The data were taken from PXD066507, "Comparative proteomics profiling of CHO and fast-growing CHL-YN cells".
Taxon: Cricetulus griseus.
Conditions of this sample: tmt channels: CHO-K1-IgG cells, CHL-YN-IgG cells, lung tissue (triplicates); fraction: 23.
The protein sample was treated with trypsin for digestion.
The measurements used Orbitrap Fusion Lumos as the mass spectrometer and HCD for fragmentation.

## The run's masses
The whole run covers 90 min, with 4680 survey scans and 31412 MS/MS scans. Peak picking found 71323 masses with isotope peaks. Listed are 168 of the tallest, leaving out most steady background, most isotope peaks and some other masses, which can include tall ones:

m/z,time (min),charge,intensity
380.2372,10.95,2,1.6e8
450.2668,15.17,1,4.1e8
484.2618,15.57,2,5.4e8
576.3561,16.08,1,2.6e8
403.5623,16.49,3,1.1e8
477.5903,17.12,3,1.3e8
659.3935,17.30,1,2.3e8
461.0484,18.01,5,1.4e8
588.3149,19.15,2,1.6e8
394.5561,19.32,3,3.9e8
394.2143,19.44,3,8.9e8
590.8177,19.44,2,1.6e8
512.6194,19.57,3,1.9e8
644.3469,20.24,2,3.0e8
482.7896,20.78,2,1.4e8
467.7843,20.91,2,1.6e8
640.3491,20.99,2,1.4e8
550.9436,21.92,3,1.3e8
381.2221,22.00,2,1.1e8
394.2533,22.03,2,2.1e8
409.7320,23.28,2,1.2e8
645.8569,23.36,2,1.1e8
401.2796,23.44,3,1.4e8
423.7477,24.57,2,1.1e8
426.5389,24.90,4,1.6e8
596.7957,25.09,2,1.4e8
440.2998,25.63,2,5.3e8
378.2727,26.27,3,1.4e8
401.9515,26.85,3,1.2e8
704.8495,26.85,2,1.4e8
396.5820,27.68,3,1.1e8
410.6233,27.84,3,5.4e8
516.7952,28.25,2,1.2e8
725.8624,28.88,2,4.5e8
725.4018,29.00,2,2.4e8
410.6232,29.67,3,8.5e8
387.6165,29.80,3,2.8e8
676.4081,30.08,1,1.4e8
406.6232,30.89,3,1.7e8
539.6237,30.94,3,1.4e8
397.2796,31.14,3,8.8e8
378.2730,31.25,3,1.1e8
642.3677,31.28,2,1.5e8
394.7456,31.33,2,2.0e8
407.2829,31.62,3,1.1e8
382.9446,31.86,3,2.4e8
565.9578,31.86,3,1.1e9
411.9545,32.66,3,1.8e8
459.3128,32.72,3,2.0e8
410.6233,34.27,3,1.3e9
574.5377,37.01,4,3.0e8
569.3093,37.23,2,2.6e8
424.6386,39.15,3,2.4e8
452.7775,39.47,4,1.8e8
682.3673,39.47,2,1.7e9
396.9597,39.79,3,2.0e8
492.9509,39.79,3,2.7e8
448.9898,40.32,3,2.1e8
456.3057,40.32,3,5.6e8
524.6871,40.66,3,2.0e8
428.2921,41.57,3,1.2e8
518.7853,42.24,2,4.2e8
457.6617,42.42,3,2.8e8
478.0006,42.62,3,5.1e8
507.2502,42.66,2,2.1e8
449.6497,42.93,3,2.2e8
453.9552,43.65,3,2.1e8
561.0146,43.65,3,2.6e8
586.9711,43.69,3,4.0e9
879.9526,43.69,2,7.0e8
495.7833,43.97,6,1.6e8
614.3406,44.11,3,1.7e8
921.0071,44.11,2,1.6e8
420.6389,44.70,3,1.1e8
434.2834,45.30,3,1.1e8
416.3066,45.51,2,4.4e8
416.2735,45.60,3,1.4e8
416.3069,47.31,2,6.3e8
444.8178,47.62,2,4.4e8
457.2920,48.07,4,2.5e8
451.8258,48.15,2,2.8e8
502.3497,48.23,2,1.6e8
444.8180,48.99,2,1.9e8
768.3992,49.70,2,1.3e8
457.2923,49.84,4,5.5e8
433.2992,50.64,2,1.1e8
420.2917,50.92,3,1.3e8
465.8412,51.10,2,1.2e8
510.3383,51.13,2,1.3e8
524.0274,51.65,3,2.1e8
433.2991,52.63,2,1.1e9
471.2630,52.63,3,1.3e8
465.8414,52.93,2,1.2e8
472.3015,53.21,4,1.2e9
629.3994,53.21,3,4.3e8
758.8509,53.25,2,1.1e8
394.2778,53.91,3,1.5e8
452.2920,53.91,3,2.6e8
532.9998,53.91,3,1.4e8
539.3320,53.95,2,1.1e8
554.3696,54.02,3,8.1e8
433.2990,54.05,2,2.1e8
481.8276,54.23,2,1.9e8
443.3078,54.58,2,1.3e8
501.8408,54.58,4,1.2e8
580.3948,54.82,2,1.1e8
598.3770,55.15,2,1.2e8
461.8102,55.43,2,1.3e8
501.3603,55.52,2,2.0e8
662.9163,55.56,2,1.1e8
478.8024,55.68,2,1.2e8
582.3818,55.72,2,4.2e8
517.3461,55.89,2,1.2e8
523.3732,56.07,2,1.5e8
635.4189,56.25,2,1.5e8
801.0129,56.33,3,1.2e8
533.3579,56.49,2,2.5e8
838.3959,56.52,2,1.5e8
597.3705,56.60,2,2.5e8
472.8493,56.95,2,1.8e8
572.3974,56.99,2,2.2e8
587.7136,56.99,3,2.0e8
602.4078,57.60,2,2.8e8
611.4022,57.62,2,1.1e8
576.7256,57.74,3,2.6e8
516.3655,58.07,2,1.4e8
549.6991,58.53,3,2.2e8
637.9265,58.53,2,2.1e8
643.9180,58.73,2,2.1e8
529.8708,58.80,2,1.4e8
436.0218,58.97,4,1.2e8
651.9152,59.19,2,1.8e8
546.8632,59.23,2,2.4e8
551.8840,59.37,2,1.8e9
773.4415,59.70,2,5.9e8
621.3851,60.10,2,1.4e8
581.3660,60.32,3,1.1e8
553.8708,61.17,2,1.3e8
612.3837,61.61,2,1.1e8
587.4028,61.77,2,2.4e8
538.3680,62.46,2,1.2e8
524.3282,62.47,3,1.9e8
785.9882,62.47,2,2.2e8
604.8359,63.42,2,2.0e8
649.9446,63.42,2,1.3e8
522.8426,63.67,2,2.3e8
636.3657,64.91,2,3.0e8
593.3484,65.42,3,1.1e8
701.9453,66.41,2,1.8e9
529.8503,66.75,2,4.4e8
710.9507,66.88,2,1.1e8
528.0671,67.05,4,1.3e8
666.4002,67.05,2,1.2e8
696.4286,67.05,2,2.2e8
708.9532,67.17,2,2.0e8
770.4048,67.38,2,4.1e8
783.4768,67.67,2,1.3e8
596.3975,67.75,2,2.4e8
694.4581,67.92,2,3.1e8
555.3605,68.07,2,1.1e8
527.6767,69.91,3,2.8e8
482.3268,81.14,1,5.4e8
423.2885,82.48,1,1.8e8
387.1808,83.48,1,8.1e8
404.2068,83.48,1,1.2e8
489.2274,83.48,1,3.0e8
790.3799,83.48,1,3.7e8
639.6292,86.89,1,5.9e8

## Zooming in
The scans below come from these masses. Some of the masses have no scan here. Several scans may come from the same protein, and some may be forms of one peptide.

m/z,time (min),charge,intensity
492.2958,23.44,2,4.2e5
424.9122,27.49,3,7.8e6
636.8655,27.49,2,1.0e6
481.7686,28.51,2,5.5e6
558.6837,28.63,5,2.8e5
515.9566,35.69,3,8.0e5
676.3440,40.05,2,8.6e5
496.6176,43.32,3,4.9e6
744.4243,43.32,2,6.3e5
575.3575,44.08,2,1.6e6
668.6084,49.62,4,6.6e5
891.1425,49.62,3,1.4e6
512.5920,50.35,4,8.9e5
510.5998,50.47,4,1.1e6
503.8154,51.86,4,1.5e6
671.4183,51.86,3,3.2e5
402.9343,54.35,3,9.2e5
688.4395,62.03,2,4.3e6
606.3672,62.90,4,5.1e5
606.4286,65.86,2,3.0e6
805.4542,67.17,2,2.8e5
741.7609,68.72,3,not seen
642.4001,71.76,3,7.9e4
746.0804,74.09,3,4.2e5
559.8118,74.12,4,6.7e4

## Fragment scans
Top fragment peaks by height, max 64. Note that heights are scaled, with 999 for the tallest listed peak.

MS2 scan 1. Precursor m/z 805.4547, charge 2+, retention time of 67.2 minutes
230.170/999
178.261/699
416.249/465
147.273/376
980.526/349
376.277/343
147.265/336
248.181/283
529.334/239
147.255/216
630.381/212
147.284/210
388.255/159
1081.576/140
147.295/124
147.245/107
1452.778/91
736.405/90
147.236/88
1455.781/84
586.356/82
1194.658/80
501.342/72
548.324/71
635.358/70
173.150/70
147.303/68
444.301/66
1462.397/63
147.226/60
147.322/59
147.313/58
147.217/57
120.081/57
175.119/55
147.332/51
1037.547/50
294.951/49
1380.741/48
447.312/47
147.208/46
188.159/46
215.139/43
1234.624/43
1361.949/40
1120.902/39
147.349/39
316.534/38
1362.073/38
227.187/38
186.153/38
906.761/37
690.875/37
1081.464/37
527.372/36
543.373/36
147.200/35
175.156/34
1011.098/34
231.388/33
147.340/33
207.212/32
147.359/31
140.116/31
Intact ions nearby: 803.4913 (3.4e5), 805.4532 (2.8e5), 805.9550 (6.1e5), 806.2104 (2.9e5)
Candidate peptides: {"(tmt)-WITPFTSGDK(tmt)": 0.99}
Peak assignments: 120.08 = F immonium; 230.17 = cleaved tag; 376.28 = y1; 388.26 = a1; 416.25 = b1; 501.34 = a2; 529.33 = b2; 548.32 = y3; 630.38 = b3; 635.36 = y4; 736.41 = y5; 980.53 = y7; 1081.58 = y8; 1194.66 = y9; 1234.62 = b9

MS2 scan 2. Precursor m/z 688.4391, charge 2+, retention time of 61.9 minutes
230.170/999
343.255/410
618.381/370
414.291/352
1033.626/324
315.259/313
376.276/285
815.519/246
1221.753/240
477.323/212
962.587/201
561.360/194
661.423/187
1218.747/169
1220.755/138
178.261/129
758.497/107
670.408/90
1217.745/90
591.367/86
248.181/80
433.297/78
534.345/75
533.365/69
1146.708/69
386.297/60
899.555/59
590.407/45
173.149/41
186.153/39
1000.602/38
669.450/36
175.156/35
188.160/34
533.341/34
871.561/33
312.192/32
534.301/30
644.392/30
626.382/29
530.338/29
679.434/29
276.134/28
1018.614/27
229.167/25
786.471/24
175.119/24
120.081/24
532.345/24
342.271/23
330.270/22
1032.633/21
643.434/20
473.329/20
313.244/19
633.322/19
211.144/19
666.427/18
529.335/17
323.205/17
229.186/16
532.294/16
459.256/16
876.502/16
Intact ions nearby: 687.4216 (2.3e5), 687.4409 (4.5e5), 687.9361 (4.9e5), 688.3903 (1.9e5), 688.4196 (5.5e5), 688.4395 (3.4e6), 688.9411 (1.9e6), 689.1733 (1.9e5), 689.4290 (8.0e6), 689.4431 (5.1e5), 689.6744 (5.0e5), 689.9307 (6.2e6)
Candidate peptides: {"(tmt)-IAFGAPLTK(tmt)": 0.99}
Peak assignments: 120.08 = F immonium; 211.14 = int(PL); 230.17 = cleaved tag; 276.13 = int(AFG); 312.19 = int(PLT); 315.26 = a1; 343.26 = b1; 376.28 = y1; 386.30 = a2; 414.29 = b2; 477.32 = y2; 533.37 = a3; 561.36 = b3; 590.41 = y3; 618.38 = b4; 669.45 = y4-H2O; 679.43 = parent-H2O^2; 758.50 = y5; 786.47 = b6; 815.52 = y6; 871.56 = a7; 899.56 = b7; 962.59 = y7; 1000.60 = b8; 1033.63 = y8

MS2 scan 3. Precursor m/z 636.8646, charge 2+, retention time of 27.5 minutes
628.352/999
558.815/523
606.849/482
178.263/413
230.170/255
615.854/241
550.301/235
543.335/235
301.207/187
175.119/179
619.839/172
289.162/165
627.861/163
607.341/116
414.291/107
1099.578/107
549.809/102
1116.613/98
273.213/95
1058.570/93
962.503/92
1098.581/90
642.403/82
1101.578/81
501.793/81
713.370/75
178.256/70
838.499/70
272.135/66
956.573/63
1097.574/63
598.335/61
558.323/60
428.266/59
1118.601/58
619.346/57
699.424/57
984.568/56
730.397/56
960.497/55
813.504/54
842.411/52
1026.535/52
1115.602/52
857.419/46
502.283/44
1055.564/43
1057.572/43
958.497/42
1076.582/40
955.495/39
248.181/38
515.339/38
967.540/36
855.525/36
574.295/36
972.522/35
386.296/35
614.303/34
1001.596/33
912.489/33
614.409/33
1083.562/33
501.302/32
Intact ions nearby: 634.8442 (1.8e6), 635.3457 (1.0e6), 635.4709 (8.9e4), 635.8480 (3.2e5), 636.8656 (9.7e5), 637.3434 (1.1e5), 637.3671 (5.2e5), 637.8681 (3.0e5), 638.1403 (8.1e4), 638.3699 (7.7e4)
Candidate peptides: {"(tmt)-AIEVGRENR": 0.99}
Peak assignments: 175.12 = y1; 230.17 = cleaved tag; 272.14 = y2-NH3; 273.21 = a1; 289.16 = y2; 301.21 = b1; 386.30 = a2; 414.29 = b2; 428.27 = b6^2; 515.34 = a3; 543.34 = b3; 549.81 = b8^2; 614.30 = y5-NH3; 614.41 = a4; 627.86 = parent-H2O^2; 628.35 = parent-NH3^2; 642.40 = b4; 699.42 = b5; 713.37 = y6-NH3; 730.40 = y6; 838.50 = b6-NH3; 842.41 = y7-NH3; 855.53 = b6; 955.50 = y8-NH3; 956.57 = a7; 967.54 = b7-NH3; 972.52 = y8; 984.57 = b7

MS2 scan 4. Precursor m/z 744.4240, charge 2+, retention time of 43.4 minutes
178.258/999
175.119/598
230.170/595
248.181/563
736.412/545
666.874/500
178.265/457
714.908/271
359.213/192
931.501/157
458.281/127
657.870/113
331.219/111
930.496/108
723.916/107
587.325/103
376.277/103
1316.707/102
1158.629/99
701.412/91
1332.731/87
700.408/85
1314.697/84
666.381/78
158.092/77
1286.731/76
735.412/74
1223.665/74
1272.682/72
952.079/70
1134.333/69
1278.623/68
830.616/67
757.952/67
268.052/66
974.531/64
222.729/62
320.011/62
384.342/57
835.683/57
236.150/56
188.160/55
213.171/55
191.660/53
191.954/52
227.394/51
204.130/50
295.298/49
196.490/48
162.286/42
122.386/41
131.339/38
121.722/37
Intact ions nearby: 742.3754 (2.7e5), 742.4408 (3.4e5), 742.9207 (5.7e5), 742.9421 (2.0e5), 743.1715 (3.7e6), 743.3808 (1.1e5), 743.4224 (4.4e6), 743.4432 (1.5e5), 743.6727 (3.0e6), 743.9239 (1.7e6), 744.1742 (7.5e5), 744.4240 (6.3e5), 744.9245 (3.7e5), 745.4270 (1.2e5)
Candidate peptides: {"(tmt)-EVELTEINRR": 0.99}
Peak assignments: 158.09 = y1-NH3; 175.12 = y1; 230.17 = cleaved tag; 331.22 = y2; 359.21 = b1; 458.28 = b2; 587.33 = b3; 700.41 = b4; 735.41 = parent-H2O^2; 930.50 = b6

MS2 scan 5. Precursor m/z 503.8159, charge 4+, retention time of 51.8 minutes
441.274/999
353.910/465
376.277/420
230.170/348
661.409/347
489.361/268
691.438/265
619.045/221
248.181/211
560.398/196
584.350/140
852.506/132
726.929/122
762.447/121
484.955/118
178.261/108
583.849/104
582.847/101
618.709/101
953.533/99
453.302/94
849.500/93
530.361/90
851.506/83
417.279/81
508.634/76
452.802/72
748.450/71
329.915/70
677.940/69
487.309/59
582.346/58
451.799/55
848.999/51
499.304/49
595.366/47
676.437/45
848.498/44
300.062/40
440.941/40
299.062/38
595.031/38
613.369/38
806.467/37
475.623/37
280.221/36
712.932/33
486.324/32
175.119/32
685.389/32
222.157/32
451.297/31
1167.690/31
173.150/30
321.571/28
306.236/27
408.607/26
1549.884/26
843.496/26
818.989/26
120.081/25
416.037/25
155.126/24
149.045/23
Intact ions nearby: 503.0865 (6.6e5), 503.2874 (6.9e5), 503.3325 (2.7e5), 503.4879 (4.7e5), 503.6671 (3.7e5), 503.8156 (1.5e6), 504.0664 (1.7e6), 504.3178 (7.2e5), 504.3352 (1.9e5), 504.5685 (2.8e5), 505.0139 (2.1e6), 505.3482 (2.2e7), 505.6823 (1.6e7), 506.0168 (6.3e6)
Candidate peptides: {"(tmt)-K(tmt)K(tmt)DFDMALK(tmt)": 0.99}
Peak assignments: 120.08 = F immonium; 230.17 = cleaved tag; 353.91 = b3^3; 376.28 = y1; 441.27 = b5^3; 484.96 = b6^3; 489.36 = y2; 508.63 = b7^3; 530.36 = b3^2; 560.40 = y3; 661.41 = b5^2; 691.44 = y4; 726.93 = b6^2; 762.45 = b7^2; 806.47 = y5; 818.99 = b8^2; 953.53 = y6

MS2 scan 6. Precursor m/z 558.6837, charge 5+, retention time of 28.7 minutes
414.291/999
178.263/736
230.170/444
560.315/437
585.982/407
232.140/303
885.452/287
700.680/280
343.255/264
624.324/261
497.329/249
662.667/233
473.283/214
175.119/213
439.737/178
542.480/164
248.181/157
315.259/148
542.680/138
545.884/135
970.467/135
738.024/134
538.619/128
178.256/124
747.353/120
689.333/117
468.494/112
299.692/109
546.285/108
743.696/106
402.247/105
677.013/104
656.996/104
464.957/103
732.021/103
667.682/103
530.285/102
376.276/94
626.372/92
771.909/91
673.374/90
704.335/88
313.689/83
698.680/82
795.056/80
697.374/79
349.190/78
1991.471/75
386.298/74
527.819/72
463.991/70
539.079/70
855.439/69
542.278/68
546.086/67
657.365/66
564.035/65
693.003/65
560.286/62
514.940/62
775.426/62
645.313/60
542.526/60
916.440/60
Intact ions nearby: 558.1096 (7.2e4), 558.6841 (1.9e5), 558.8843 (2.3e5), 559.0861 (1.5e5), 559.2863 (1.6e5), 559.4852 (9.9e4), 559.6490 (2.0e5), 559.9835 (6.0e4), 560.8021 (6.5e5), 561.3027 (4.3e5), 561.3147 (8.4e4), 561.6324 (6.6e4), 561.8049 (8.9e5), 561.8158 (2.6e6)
Candidate peptides: {"(tmt)-IAM(ox)ENDDGRTEEEK(tmt)HSAVQR": 0.99}
Peak assignments: 175.12 = y1; 230.17 = cleaved tag; 315.26 = a1; 343.26 = b1; 349.19 = y6^2; 386.30 = a2; 402.25 = y3; 414.29 = b2; 473.28 = y4; 497.33 = b3-CH4SO; 514.94 = y11^3; 527.82 = y7^2; 545.88 = parent-CH4SO^5; 546.09 = parent-CH4SO^5 isotope; 546.29 = parent-CH4SO^5 2nd isotope; 560.32 = y5; 585.98 = y13^3; 624.32 = y14^3; 626.37 = b4-CH4SO; 662.67 = y15^3; 697.37 = y6; 700.68 = y16^3; 743.70 = y17^3; 771.91 = y11^2; 855.44 = b6-CH4SO; 970.47 = b7-CH4SO

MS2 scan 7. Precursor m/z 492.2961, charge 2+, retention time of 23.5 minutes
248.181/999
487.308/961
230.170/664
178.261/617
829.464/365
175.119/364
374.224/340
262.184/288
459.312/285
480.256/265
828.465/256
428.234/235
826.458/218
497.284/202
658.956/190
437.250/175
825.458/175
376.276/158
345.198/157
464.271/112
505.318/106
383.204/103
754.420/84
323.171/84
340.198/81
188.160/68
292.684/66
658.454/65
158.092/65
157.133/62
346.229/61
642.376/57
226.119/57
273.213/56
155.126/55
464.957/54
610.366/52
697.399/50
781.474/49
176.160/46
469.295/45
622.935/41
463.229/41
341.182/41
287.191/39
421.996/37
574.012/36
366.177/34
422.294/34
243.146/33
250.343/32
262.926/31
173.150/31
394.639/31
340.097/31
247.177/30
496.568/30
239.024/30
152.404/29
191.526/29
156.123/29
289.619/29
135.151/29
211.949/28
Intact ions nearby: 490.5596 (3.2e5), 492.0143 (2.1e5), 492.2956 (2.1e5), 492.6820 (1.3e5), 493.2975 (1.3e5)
Candidate peptides: {"(tmt)-GSLPPQR": 0.85, "other": 0.15}
Peak assignments: 158.09 = y1-NH3; 175.12 = y1; 230.17 = cleaved tag; 287.19 = b1; 323.17 = int(PPQ); 340.20 = y6-H2O^2; 346.23 = a2; 374.22 = b2; 383.20 = y3-NH3; 459.31 = a3; 469.30 = b3-H2O; 480.26 = y4-NH3; 487.31 = b3; 497.28 = y4; 610.37 = y5; 697.40 = y6

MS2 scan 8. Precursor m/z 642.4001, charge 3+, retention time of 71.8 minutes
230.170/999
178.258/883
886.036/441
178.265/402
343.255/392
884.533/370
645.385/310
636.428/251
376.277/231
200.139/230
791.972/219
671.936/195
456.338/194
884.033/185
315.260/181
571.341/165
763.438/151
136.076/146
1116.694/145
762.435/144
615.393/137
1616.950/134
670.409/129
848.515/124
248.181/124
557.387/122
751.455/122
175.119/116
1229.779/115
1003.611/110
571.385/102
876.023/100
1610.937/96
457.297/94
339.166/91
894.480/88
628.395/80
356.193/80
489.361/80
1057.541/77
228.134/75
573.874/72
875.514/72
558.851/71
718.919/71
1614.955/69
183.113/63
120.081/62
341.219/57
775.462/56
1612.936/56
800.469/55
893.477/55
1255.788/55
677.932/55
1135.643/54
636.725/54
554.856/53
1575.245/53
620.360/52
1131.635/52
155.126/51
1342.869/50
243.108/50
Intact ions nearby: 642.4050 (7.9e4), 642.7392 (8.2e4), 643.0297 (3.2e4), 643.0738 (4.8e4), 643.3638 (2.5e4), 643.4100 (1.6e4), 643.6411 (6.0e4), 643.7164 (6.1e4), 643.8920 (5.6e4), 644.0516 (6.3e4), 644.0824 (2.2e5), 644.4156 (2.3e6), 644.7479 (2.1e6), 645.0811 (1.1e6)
Candidate peptides: {"(tmt)-INNVFK(tmt)DFLK(tmt)": 0.99}
Peak assignments: 120.08 = F immonium; 230.17 = cleaved tag; 315.26 = a1; 343.26 = b1; 376.28 = y1; 457.30 = b2; 489.36 = y2; 554.86 = y5^2; 571.34 = b3; 620.36 = int(FK(tmt)D); 628.40 = y6^2; 636.43 = y3; 636.73 = parent-NH3^3; 645.39 = b7^2; 670.41 = b4; 677.93 = y7^2; 718.92 = b8^2; 751.46 = y4; 775.46 = b9^2; 791.97 = y9^2; 1255.79 = y6

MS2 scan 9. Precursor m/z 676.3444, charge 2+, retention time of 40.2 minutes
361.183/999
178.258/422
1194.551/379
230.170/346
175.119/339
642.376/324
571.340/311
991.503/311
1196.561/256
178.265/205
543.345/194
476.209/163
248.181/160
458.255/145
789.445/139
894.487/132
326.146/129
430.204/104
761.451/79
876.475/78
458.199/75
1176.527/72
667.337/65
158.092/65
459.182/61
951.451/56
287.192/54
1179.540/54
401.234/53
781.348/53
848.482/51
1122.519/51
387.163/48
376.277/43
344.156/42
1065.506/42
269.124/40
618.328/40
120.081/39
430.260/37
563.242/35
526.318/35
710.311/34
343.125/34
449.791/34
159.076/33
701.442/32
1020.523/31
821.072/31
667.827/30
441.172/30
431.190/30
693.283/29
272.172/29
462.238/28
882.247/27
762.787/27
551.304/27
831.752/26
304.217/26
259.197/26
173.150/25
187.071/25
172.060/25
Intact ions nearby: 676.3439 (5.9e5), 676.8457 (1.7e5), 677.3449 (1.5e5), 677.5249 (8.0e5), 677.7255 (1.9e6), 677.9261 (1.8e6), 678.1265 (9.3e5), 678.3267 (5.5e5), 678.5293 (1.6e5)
Candidate peptides: {"(tmt)-GNGIAFSN(deam)GER": 0.99}
Peak assignments: 120.08 = F immonium; 158.09 = y1-NH3; 159.08 = int(GE-CO); 175.12 = y1; 187.07 = int(GE); 230.17 = cleaved tag; 259.20 = a1; 287.19 = b1; 344.16 = y3-NH3; 361.18 = y3; 401.23 = b2; 430.26 = a3; 458.20 = y4-H2O; 458.26 = b3; 459.18 = y4-NH3; 476.21 = y4; 543.35 = a4; 563.24 = y5; 571.34 = b4; 642.38 = b5; 667.34 = parent-H2O^2; 667.83 = parent-NH3^2; 693.28 = y6-NH3; 710.31 = y6; 761.45 = a6; 781.35 = y7; 789.45 = b6; 848.48 = a7; 876.48 = b7; 951.45 = y9; 991.50 = b8

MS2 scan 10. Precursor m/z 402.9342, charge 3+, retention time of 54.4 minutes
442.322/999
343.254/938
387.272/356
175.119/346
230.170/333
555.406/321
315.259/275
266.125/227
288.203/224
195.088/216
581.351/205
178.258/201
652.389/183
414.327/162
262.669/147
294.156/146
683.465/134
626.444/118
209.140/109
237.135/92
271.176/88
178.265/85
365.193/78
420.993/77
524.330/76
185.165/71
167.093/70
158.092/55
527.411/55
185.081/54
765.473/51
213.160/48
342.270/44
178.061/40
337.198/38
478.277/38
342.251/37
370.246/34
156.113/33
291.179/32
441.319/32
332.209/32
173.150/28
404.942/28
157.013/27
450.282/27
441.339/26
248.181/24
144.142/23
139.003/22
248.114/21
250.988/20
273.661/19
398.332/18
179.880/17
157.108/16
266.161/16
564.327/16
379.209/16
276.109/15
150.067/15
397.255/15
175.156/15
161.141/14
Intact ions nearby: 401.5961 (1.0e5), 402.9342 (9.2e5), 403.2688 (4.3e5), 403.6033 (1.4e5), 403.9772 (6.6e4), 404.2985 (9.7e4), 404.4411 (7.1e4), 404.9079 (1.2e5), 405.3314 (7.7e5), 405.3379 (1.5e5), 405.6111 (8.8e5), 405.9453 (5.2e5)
Candidate peptides: {"(tmt)-LVIAGHVLR": 0.99}
Peak assignments: 157.11 = y1-H2O; 158.09 = y1-NH3; 167.09 = int(GH-CO); 175.12 = y1; 185.17 = int(VI-CO); 195.09 = int(GH); 209.14 = int(HV-CO); 213.16 = int(VI); 230.17 = cleaved tag; 237.14 = int(HV); 262.67 = y4^2; 266.13 = int(AGH); 271.18 = y2-NH3; 288.20 = y2; 291.18 = y5^2; 294.16 = int(GHV); 315.26 = a1; 343.25 = b1; 365.19 = int(AGHV); 370.25 = y3-NH3; 379.21 = int(IAGH); 387.27 = y3; 397.26 = parent-NH3^3; 414.33 = a2; 442.32 = b2; 524.33 = y4; 527.41 = a3; 555.41 = b3; 564.33 = y5-NH3; 581.35 = y5; 626.44 = b4; 652.39 = y6; 683.47 = b5; 765.47 = y7

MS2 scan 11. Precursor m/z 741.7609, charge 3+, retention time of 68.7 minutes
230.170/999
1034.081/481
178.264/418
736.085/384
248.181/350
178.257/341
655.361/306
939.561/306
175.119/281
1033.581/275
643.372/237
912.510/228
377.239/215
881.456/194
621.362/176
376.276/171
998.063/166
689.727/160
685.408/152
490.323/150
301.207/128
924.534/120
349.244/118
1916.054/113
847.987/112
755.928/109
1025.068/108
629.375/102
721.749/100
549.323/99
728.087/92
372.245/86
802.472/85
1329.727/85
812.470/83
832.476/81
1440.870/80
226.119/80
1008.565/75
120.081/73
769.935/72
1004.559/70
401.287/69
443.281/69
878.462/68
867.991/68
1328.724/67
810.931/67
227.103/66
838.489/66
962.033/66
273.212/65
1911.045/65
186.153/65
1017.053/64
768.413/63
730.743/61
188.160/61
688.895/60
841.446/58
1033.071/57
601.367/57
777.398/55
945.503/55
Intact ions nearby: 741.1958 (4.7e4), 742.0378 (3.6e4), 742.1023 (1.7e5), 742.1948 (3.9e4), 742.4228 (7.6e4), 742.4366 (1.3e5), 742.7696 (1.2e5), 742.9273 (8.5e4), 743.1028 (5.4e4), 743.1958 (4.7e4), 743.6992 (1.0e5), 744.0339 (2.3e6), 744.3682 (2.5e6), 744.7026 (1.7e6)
Candidate peptides: {"(tmt)-AAALEFLNRFEEAK(tmt)R": 0.99}
Peak assignments: 120.08 = F immonium; 175.12 = y1; 230.17 = cleaved tag; 273.21 = a1; 301.21 = b1; 372.25 = b2; 443.28 = b3; 685.41 = b5; 736.09 = parent-NH3^3; 769.94 = y10^2; 810.93 = b12^2; 832.48 = b6; 962.03 = y14^2; 1008.57 = y6
Looks chimeric with: (tmt)-FLMYGSK(tmt)PQIAEIIR, charge 3, m/z 742.10; its peaks: 401.29 = y3; 490.32 = b2; 601.37 = y5; 621.36 = b3; 841.45 = b5; 939.56 = y8; 1440.87 = y11

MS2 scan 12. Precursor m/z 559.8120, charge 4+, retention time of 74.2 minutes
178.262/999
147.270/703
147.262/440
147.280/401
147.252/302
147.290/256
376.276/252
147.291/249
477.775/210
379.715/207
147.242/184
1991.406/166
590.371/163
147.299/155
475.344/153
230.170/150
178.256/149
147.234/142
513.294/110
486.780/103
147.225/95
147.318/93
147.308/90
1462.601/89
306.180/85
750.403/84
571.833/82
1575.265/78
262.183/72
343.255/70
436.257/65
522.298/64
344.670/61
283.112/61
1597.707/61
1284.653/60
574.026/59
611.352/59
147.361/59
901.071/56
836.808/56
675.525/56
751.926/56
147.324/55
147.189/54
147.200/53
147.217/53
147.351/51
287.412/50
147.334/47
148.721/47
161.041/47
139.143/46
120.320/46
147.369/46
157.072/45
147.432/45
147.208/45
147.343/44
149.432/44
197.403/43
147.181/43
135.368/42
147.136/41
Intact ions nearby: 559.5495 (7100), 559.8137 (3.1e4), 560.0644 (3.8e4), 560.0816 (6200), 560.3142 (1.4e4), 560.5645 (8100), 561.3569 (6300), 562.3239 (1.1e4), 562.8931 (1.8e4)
Candidate peptides: {"(tmt)-MLHFLTAVVGSTC(cam)DVK(tmt)": 0.99}
Peak assignments: 230.17 = cleaved tag; 306.18 = b3^2; 376.28 = y1; 379.72 = b4^2; 436.26 = b5^2; 475.34 = y2; 477.78 = b6-H2O^2; 486.78 = b6^2; 513.29 = b7-H2O^2; 522.30 = b7^2; 571.83 = b8^2; 590.37 = y3; 611.35 = b3; 750.40 = y4

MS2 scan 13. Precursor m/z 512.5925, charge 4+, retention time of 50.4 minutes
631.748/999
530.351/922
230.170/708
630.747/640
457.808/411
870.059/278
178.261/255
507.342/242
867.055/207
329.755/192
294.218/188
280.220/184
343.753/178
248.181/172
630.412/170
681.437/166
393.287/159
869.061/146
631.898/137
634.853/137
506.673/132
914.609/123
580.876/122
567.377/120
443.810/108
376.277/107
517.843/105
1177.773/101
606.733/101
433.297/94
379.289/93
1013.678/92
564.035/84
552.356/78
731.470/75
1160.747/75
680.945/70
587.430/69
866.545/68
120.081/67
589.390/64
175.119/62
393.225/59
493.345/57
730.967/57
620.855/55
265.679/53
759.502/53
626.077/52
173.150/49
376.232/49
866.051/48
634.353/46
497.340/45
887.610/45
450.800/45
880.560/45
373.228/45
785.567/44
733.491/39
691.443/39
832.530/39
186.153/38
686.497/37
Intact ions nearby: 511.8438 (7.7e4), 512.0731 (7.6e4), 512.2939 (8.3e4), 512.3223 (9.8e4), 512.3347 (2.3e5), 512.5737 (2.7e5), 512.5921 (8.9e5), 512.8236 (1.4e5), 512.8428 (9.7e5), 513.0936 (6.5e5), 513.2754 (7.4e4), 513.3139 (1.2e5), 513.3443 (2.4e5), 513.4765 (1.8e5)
Candidate peptides: {"(tmt)-K(tmt)VVEVFK(tmt)PGK(tmt)": 0.99}
Peak assignments: 120.08 = F immonium; 230.17 = cleaved tag; 265.68 = y3^2; 294.22 = b1^2; 343.75 = b2^2; 376.28 = y1; 393.29 = b3^2; 433.30 = y2; 457.81 = b4^2; 506.67 = b7^3; 507.34 = b5^2; 517.84 = y5^2; 530.35 = y3; 567.38 = y6^2; 580.88 = b6^2; 587.43 = b1; 631.90 = y7^2; 681.44 = y8^2; 686.50 = b2; 730.97 = y9^2; 731.47 = y9^2 isotope; 759.50 = b7^2; 785.57 = b3; 887.61 = y4; 914.61 = b4; 1013.68 = b5; 1160.75 = b6

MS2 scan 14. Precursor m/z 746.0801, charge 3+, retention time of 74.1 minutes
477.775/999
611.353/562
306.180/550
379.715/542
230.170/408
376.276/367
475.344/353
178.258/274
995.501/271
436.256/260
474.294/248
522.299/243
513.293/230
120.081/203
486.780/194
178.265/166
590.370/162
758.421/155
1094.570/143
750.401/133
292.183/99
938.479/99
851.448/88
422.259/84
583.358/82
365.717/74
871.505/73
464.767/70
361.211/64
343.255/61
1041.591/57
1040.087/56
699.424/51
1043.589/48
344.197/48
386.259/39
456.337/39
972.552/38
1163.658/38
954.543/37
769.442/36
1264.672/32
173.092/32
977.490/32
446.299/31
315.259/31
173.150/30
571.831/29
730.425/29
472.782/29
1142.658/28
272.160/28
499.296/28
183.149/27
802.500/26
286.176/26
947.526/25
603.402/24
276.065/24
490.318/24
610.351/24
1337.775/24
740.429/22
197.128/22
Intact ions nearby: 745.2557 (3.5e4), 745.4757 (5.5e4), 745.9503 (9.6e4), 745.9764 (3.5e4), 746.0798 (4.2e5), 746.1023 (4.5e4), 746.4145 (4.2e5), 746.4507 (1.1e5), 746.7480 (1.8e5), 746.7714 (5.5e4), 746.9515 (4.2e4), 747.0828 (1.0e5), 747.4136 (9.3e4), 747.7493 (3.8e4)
The same neutral mass as scan 12, in a different charge state and at about the same time. Shared peaks include that scan's b5^2, b6^2, b7^2, b8^2, y1, y2, y3 and y4.
Candidate peptides: {"(tmt)-MLHFLTAVVGSTC(cam)DVK(tmt)": 0.99}
Peak assignments: 120.08 = F immonium; 173.09 = int(TA); 230.17 = cleaved tag; 272.16 = int(TAV); 276.07 = int(C(cam)D); 286.18 = int(LTA); 306.18 = b3^2; 361.21 = b1; 376.28 = y1; 379.72 = b4^2; 436.26 = b5^2; 446.30 = a2; 474.29 = b2; 475.34 = y2; 477.78 = b6-H2O^2; 486.78 = b6^2; 513.29 = b7-H2O^2; 522.30 = b7^2; 571.83 = b8^2; 583.36 = a3; 590.37 = y3; 611.35 = b3; 730.43 = a4; 750.40 = y4; 758.42 = b4; 851.45 = y5; 871.51 = b5; 938.48 = y6; 954.54 = b6-H2O; 972.55 = b6; 977.49 = y7-H2O; 995.50 = y7; 1043.59 = b7; 1094.57 = y8; 1142.66 = b8; 1264.67 = y10

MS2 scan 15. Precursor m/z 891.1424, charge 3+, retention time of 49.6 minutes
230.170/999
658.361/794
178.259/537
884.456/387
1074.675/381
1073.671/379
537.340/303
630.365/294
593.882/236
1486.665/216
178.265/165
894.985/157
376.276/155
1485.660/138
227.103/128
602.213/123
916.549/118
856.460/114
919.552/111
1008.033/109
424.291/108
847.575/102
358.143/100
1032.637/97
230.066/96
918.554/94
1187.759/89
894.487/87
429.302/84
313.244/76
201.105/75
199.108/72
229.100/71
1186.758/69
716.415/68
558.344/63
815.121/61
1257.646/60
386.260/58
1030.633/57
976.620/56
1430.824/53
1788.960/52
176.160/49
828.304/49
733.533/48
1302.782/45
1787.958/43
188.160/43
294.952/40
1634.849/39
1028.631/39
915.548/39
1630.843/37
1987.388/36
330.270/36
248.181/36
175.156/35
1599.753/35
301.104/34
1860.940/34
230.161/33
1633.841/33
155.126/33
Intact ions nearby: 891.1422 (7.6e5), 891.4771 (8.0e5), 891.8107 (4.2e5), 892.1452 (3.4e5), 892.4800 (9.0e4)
Candidate peptides: {"(tmt)-EAK(succ)PEPMEEDLPENK(tmt)K(tmt)": 0.90}
Peak assignments: 230.17 = cleaved tag; 358.14 = int(EPM); 376.28 = y1; 424.29 = y3^2; 537.34 = y5^2; 593.88 = y6^2; 602.21 = int(PMEED); 630.37 = a3; 658.36 = b3; 733.53 = y2; 847.58 = y3; 856.46 = a5; 884.46 = b5; 894.49 = y11^2; 894.99 = y11^2 isotope; 976.62 = y4; 1073.67 = y5; 1074.68 = y5 isotope; 1186.76 = y6; 1187.76 = y6 isotope; 1430.82 = y8; 1485.66 = b10; 1486.67 = b10 isotope; 1787.96 = y11; 1788.96 = y11 isotope

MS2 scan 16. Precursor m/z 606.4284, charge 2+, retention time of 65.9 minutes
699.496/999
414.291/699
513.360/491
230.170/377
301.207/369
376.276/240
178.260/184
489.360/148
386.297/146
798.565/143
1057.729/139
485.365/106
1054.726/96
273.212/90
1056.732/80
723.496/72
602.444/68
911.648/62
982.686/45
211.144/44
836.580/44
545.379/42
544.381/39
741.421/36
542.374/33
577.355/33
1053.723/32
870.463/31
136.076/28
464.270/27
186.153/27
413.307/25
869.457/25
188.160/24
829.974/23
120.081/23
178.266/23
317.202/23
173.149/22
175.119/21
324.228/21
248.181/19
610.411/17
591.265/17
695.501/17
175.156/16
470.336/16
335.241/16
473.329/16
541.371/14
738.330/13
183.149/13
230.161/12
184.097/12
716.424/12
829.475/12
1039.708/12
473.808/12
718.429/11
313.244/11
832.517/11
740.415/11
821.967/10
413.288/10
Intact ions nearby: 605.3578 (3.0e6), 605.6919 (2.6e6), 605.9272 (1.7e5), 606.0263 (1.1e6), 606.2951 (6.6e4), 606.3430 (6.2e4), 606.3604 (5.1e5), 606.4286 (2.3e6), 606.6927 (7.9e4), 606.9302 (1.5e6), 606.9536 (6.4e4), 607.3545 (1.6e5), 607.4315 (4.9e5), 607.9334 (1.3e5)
Candidate peptides: {"(tmt)-ALVPLLK(tmt)": 0.99}
Peak assignments: 183.15 = int(PL-CO); 211.14 = int(PL); 230.17 = cleaved tag; 273.21 = a1; 301.21 = b1; 324.23 = int(PLL); 376.28 = y1; 386.30 = a2; 414.29 = b2; 485.37 = a3; 489.36 = y2; 513.36 = b3; 602.44 = y3; 610.41 = b4; 695.50 = a5; 699.50 = y4; 723.50 = b5; 798.57 = y5; 836.58 = b6; 911.65 = y6
Looks chimeric with: (tmt)-SFLYEIVSNK(tmt)R, charge 3, m/z 605.36; its peaks: 175.12 = y1; 464.27 = b2; 577.36 = b3; 740.42 = b4; 832.52 = y5; 869.46 = b5

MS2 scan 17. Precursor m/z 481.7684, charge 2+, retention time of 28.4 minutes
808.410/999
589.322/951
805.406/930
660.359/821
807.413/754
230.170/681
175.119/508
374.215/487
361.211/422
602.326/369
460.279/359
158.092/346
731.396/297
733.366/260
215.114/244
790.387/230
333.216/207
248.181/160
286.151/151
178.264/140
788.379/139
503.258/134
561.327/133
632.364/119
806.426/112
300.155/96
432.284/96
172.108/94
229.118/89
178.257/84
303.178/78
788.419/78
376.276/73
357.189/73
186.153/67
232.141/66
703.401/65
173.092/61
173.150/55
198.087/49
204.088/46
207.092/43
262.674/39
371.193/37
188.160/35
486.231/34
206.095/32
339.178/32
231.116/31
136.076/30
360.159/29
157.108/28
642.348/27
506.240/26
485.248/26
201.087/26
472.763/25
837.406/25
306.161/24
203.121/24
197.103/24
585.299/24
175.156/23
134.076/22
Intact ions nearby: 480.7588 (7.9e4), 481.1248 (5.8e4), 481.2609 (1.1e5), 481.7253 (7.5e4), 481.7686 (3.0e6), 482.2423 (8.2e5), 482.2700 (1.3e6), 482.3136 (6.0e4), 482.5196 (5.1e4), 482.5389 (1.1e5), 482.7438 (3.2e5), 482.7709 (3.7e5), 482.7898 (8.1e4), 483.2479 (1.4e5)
Candidate peptides: {"(tmt)-MVEAAGR": 0.99}
Peak assignments: 157.11 = y1-H2O; 158.09 = y1-NH3; 173.09 = int(EA-CO); 175.12 = y1; 201.09 = int(EA); 215.11 = y2-NH3; 229.12 = int(VE); 230.17 = cleaved tag; 232.14 = y2; 286.15 = y3-NH3; 300.16 = int(VEA); 303.18 = y3; 333.22 = a1; 357.19 = y4-NH3; 361.21 = b1; 371.19 = int(VEAA); 374.22 = y4; 432.28 = a2; 460.28 = b2; 472.76 = parent-H2O^2; 485.25 = y5-H2O; 486.23 = y5-NH3; 503.26 = y5; 561.33 = a3; 585.30 = y6-NH3; 589.32 = b3; 602.33 = y6; 632.36 = a4; 642.35 = b4-H2O; 660.36 = b4; 703.40 = a5; 731.40 = b5; 788.42 = b6

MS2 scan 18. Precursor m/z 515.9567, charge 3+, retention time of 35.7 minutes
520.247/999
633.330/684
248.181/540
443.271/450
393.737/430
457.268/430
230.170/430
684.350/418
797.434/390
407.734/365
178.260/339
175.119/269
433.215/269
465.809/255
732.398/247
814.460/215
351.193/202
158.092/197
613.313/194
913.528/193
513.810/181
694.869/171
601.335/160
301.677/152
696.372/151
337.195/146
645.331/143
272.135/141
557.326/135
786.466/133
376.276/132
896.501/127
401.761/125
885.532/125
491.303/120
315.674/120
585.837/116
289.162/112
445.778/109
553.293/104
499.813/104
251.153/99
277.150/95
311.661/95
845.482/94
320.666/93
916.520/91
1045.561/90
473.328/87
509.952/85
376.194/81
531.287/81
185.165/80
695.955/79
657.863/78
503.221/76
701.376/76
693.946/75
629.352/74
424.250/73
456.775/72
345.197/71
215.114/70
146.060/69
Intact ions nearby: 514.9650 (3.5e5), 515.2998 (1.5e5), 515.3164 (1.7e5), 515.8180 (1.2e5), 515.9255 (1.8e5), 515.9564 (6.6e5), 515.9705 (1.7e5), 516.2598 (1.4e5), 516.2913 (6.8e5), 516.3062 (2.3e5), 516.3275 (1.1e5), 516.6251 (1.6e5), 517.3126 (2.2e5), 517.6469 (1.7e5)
Candidate peptides: {"(tmt)-DREALVISGSGGR": 0.99}
Peak assignments: 158.09 = y1-NH3; 175.12 = y1; 215.11 = y2-NH3; 230.17 = cleaved tag; 251.15 = b2^2; 272.14 = y3-NH3; 289.16 = y3; 315.67 = b3^2; 345.20 = b1; 351.19 = b4^2; 376.19 = y4; 407.73 = b5^2; 433.22 = y5; 457.27 = b6^2; 503.22 = y6-NH3; 509.95 = parent-H2O^3; 513.81 = b7^2; 520.25 = y6; 557.33 = b8^2; 585.84 = b9^2; 601.34 = y12^2; 613.31 = b3-NH3; 629.35 = b10^2; 633.33 = y7; 657.86 = b11^2; 684.35 = b4-NH3; 701.38 = b4; 732.40 = y8; 786.47 = a5; 797.43 = b5-NH3; 814.46 = b5; 845.48 = y9; 885.53 = a6; 896.50 = b6-NH3; 913.53 = b6; 916.52 = y10; 1045.56 = y11

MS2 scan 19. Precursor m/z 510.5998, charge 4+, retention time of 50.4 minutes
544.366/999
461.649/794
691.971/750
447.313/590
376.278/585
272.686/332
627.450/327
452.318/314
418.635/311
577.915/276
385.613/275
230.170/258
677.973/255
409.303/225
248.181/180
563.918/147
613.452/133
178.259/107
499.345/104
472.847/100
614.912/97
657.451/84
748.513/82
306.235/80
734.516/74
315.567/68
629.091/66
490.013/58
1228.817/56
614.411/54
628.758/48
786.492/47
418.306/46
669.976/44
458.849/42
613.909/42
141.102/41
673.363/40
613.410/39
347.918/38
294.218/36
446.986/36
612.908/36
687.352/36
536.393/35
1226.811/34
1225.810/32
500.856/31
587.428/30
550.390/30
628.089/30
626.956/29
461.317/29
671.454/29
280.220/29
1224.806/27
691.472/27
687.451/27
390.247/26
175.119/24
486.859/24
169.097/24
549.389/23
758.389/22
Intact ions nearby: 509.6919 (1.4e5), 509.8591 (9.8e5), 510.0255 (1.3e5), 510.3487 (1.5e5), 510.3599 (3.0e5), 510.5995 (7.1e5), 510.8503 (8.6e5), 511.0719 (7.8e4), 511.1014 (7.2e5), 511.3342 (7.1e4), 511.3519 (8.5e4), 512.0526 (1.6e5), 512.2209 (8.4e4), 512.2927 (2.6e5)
Candidate peptides: {"(tmt)-K(tmt)K(tmt)PLVELPAK(tmt)": 0.99}
Peak assignments: 141.10 = int(PA-CO); 169.10 = int(PA); 230.17 = cleaved tag; 272.69 = y3^2; 294.22 = b1^2; 315.57 = b2^3; 347.92 = b3^3; 376.28 = y1; 385.61 = b4^3; 418.64 = b5^3; 447.31 = y2; 461.65 = b6^3; 472.85 = b2^2; 499.35 = b7^3; 544.37 = y3; 577.92 = b4^2; 587.43 = b1; 627.45 = b5^2; 657.45 = y4; 691.97 = b6^2; 748.51 = b7^2; 786.49 = y5

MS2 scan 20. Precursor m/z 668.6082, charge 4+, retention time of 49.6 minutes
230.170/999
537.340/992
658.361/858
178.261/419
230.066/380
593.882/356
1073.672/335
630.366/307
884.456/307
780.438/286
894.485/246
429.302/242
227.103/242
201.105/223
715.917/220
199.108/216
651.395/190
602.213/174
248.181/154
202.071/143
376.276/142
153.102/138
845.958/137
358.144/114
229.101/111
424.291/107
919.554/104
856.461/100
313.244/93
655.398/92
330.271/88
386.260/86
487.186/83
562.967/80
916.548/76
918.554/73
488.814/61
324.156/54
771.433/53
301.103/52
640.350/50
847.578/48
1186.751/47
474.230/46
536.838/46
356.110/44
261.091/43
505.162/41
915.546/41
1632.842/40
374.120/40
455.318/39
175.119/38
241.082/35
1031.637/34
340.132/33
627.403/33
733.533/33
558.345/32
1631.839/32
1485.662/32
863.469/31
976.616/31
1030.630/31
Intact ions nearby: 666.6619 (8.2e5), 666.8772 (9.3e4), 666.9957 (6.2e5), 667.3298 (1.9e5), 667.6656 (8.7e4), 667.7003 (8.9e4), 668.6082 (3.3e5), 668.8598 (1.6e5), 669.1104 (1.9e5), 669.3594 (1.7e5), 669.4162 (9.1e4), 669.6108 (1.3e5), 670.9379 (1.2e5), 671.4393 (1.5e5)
The same neutral mass as scan 15, in a different charge state and at about the same time. Recurring here: that scan's y3, y3^2, y4, y5, y5^2, y6, y6^2 and y11^2.
Candidate peptides: {"(tmt)-EAK(succ)PEPMEEDLPENK(tmt)K(tmt)": 0.90}
Peak assignments: 199.11 = int(PE-CO); 201.11 = int(PM-CO); 227.10 = int(PE); 229.10 = int(PM); 230.17 = cleaved tag; 261.09 = int(ME); 324.16 = int(PEP); 340.13 = int(EPM-H2O); 356.11 = int(EED-H2O); 358.14 = int(EPM); 374.12 = int(EED); 376.28 = y1; 424.29 = y3^2; 487.19 = int(EPME); 488.81 = y4^2; 505.16 = int(MEED); 537.34 = y5^2; 593.88 = y6^2; 602.21 = int(PMEED); 630.37 = a3; 640.35 = b3-H2O; 651.40 = y7^2; 658.36 = b3; 715.92 = y8^2; 733.53 = y2; 771.43 = y9-H2O^2; 780.44 = y9^2; 845.96 = y10^2; 847.58 = y3; 856.46 = a5; 884.46 = b5; 894.49 = y11^2; 976.62 = y4; 1073.67 = y5; 1186.75 = y6; 1485.66 = b10

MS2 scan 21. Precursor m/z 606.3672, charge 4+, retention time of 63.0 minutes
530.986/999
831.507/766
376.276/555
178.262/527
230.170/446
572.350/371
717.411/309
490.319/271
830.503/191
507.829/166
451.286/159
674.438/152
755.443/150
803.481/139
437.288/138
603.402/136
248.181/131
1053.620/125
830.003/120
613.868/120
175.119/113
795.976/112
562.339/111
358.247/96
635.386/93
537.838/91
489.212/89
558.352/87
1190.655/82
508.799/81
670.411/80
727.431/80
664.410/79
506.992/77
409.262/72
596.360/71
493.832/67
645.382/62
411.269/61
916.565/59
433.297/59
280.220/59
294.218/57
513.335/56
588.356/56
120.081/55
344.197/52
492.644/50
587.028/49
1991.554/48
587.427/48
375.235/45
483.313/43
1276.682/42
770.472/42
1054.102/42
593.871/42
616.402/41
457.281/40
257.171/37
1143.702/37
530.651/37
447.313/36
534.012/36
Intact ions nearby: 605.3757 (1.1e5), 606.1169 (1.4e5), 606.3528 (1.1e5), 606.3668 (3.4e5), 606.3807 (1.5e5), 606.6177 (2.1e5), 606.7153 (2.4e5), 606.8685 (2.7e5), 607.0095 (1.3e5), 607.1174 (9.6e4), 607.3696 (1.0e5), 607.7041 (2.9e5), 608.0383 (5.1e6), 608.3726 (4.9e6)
Candidate peptides: {"(tmt)-K(tmt)TEGK(tmt)PFDPVFILSR isolated at M+1": 0.99}
Peak assignments: 120.08 = F immonium; 175.12 = y1; 230.17 = cleaved tag; 294.22 = b1^2; 344.20 = int(PVF); 375.24 = y3; 409.26 = b3^2; 411.27 = b5^3; 457.28 = int(PVFI); 492.64 = b7^3; 530.99 = b8^3; 587.43 = b1; 596.36 = b10^3; 616.40 = b5^2; 635.39 = y5; 645.38 = b11^3; 717.41 = int(K(tmt)PFD); 795.98 = b8^2; 831.51 = y7; 1190.66 = y10

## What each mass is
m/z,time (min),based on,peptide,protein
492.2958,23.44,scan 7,(tmt)-GSLPPQR,Ataxin 2-like (A0A8C2MF26)
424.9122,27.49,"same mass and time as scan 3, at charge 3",(tmt)-AIEVGRENR,STIP1
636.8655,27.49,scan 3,(tmt)-AIEVGRENR,STIP1
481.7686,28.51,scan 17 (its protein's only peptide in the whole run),(tmt)-MVEAAGR,gag (rests on one peptide)
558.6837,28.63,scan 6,(tmt)-IAM(ox)ENDDGRTEEEK(tmt)HSAVQR,Ataxin 2-like (A0A8C2MF26)
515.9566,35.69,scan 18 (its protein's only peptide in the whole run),(tmt)-DREALVISGSGGR,Nckipsd (rests on one peptide)
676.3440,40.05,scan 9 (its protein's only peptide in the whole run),(tmt)-GNGIAFSN(deam)GER,Cytochrome P450 2F2 isoform X2 (A0A8C2MT58) (rests on one peptide)
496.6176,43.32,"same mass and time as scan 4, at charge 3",(tmt)-EVELTEINRR,Plcb3
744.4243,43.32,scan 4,(tmt)-EVELTEINRR,Plcb3
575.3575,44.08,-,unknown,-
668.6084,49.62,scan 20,(tmt)-EAK(succ)PEPMEEDLPENK(tmt)K(tmt),STIP1
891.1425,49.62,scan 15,(tmt)-EAK(succ)PEPMEEDLPENK(tmt)K(tmt),STIP1
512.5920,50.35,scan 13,(tmt)-K(tmt)VVEVFK(tmt)PGK(tmt),Amd1
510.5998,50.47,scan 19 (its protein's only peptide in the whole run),(tmt)-K(tmt)K(tmt)PLVELPAK(tmt),Orc6 (rests on one peptide)
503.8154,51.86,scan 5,(tmt)-K(tmt)K(tmt)DFDMALK(tmt),STIP1
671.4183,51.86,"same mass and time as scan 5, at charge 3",(tmt)-K(tmt)K(tmt)DFDMALK(tmt),STIP1
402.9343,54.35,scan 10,(tmt)-LVIAGHVLR,Acads
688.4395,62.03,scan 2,(tmt)-IAFGAPLTK(tmt),Acads
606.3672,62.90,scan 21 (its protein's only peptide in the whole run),(tmt)-K(tmt)TEGK(tmt)PFDPVFILSR isolated at M+1,Cytochrome P450 2F2 isoform X2 (A0A8C2MT58) (rests on one peptide)
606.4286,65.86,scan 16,(tmt)-ALVPLLK(tmt),Amd1
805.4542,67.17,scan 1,(tmt)-WITPFTSGDK(tmt),Acads
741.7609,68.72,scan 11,(tmt)-AAALEFLNRFEEAK(tmt)R,STIP1
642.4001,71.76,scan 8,(tmt)-INNVFK(tmt)DFLK(tmt),Jak1
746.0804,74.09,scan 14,(tmt)-MLHFLTAVVGSTC(cam)DVK(tmt),Ataxin 2-like (A0A8C2MF26)
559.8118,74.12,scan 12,(tmt)-MLHFLTAVVGSTC(cam)DVK(tmt),Ataxin 2-like (A0A8C2MF26)

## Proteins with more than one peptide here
- Scans 1, 2 and 10: 3 peptides of Short-chain specific acyl-CoA dehydrogenase, mitochondrial (Acads, G3HI59). These scans cover residues 139-148, 298-306 and 400-408 of its 412 residues.
- Scans 3, 5, 11, 15 and 20: 4 peptides of Stress-induced-phosphoprotein 1 (STIP1, O54981). These scans cover residues 79-93, 208-223, 238-246 and 285-293 of its 543 residues.
- Scans 6, 7, 12 and 14: 3 peptides of Ataxin 2-like (A0A8C2MF26). These scans cover residues 35-50, 225-244 and 666-672 of its 994 residues.
- Scans 9 and 21: 2 peptides of Cytochrome P450 2F2 isoform X2 (LOC100771787, A0A8C2MT58). These scans cover residues 110-120 and 159-173 of its 491 residues.
- Scans 13 and 16: 2 peptides of S-adenosylmethionine decarboxylase proenzyme (Amd1, A0A8C2LSD4). These scans cover residues 90-96 and 270-279 of its 334 residues.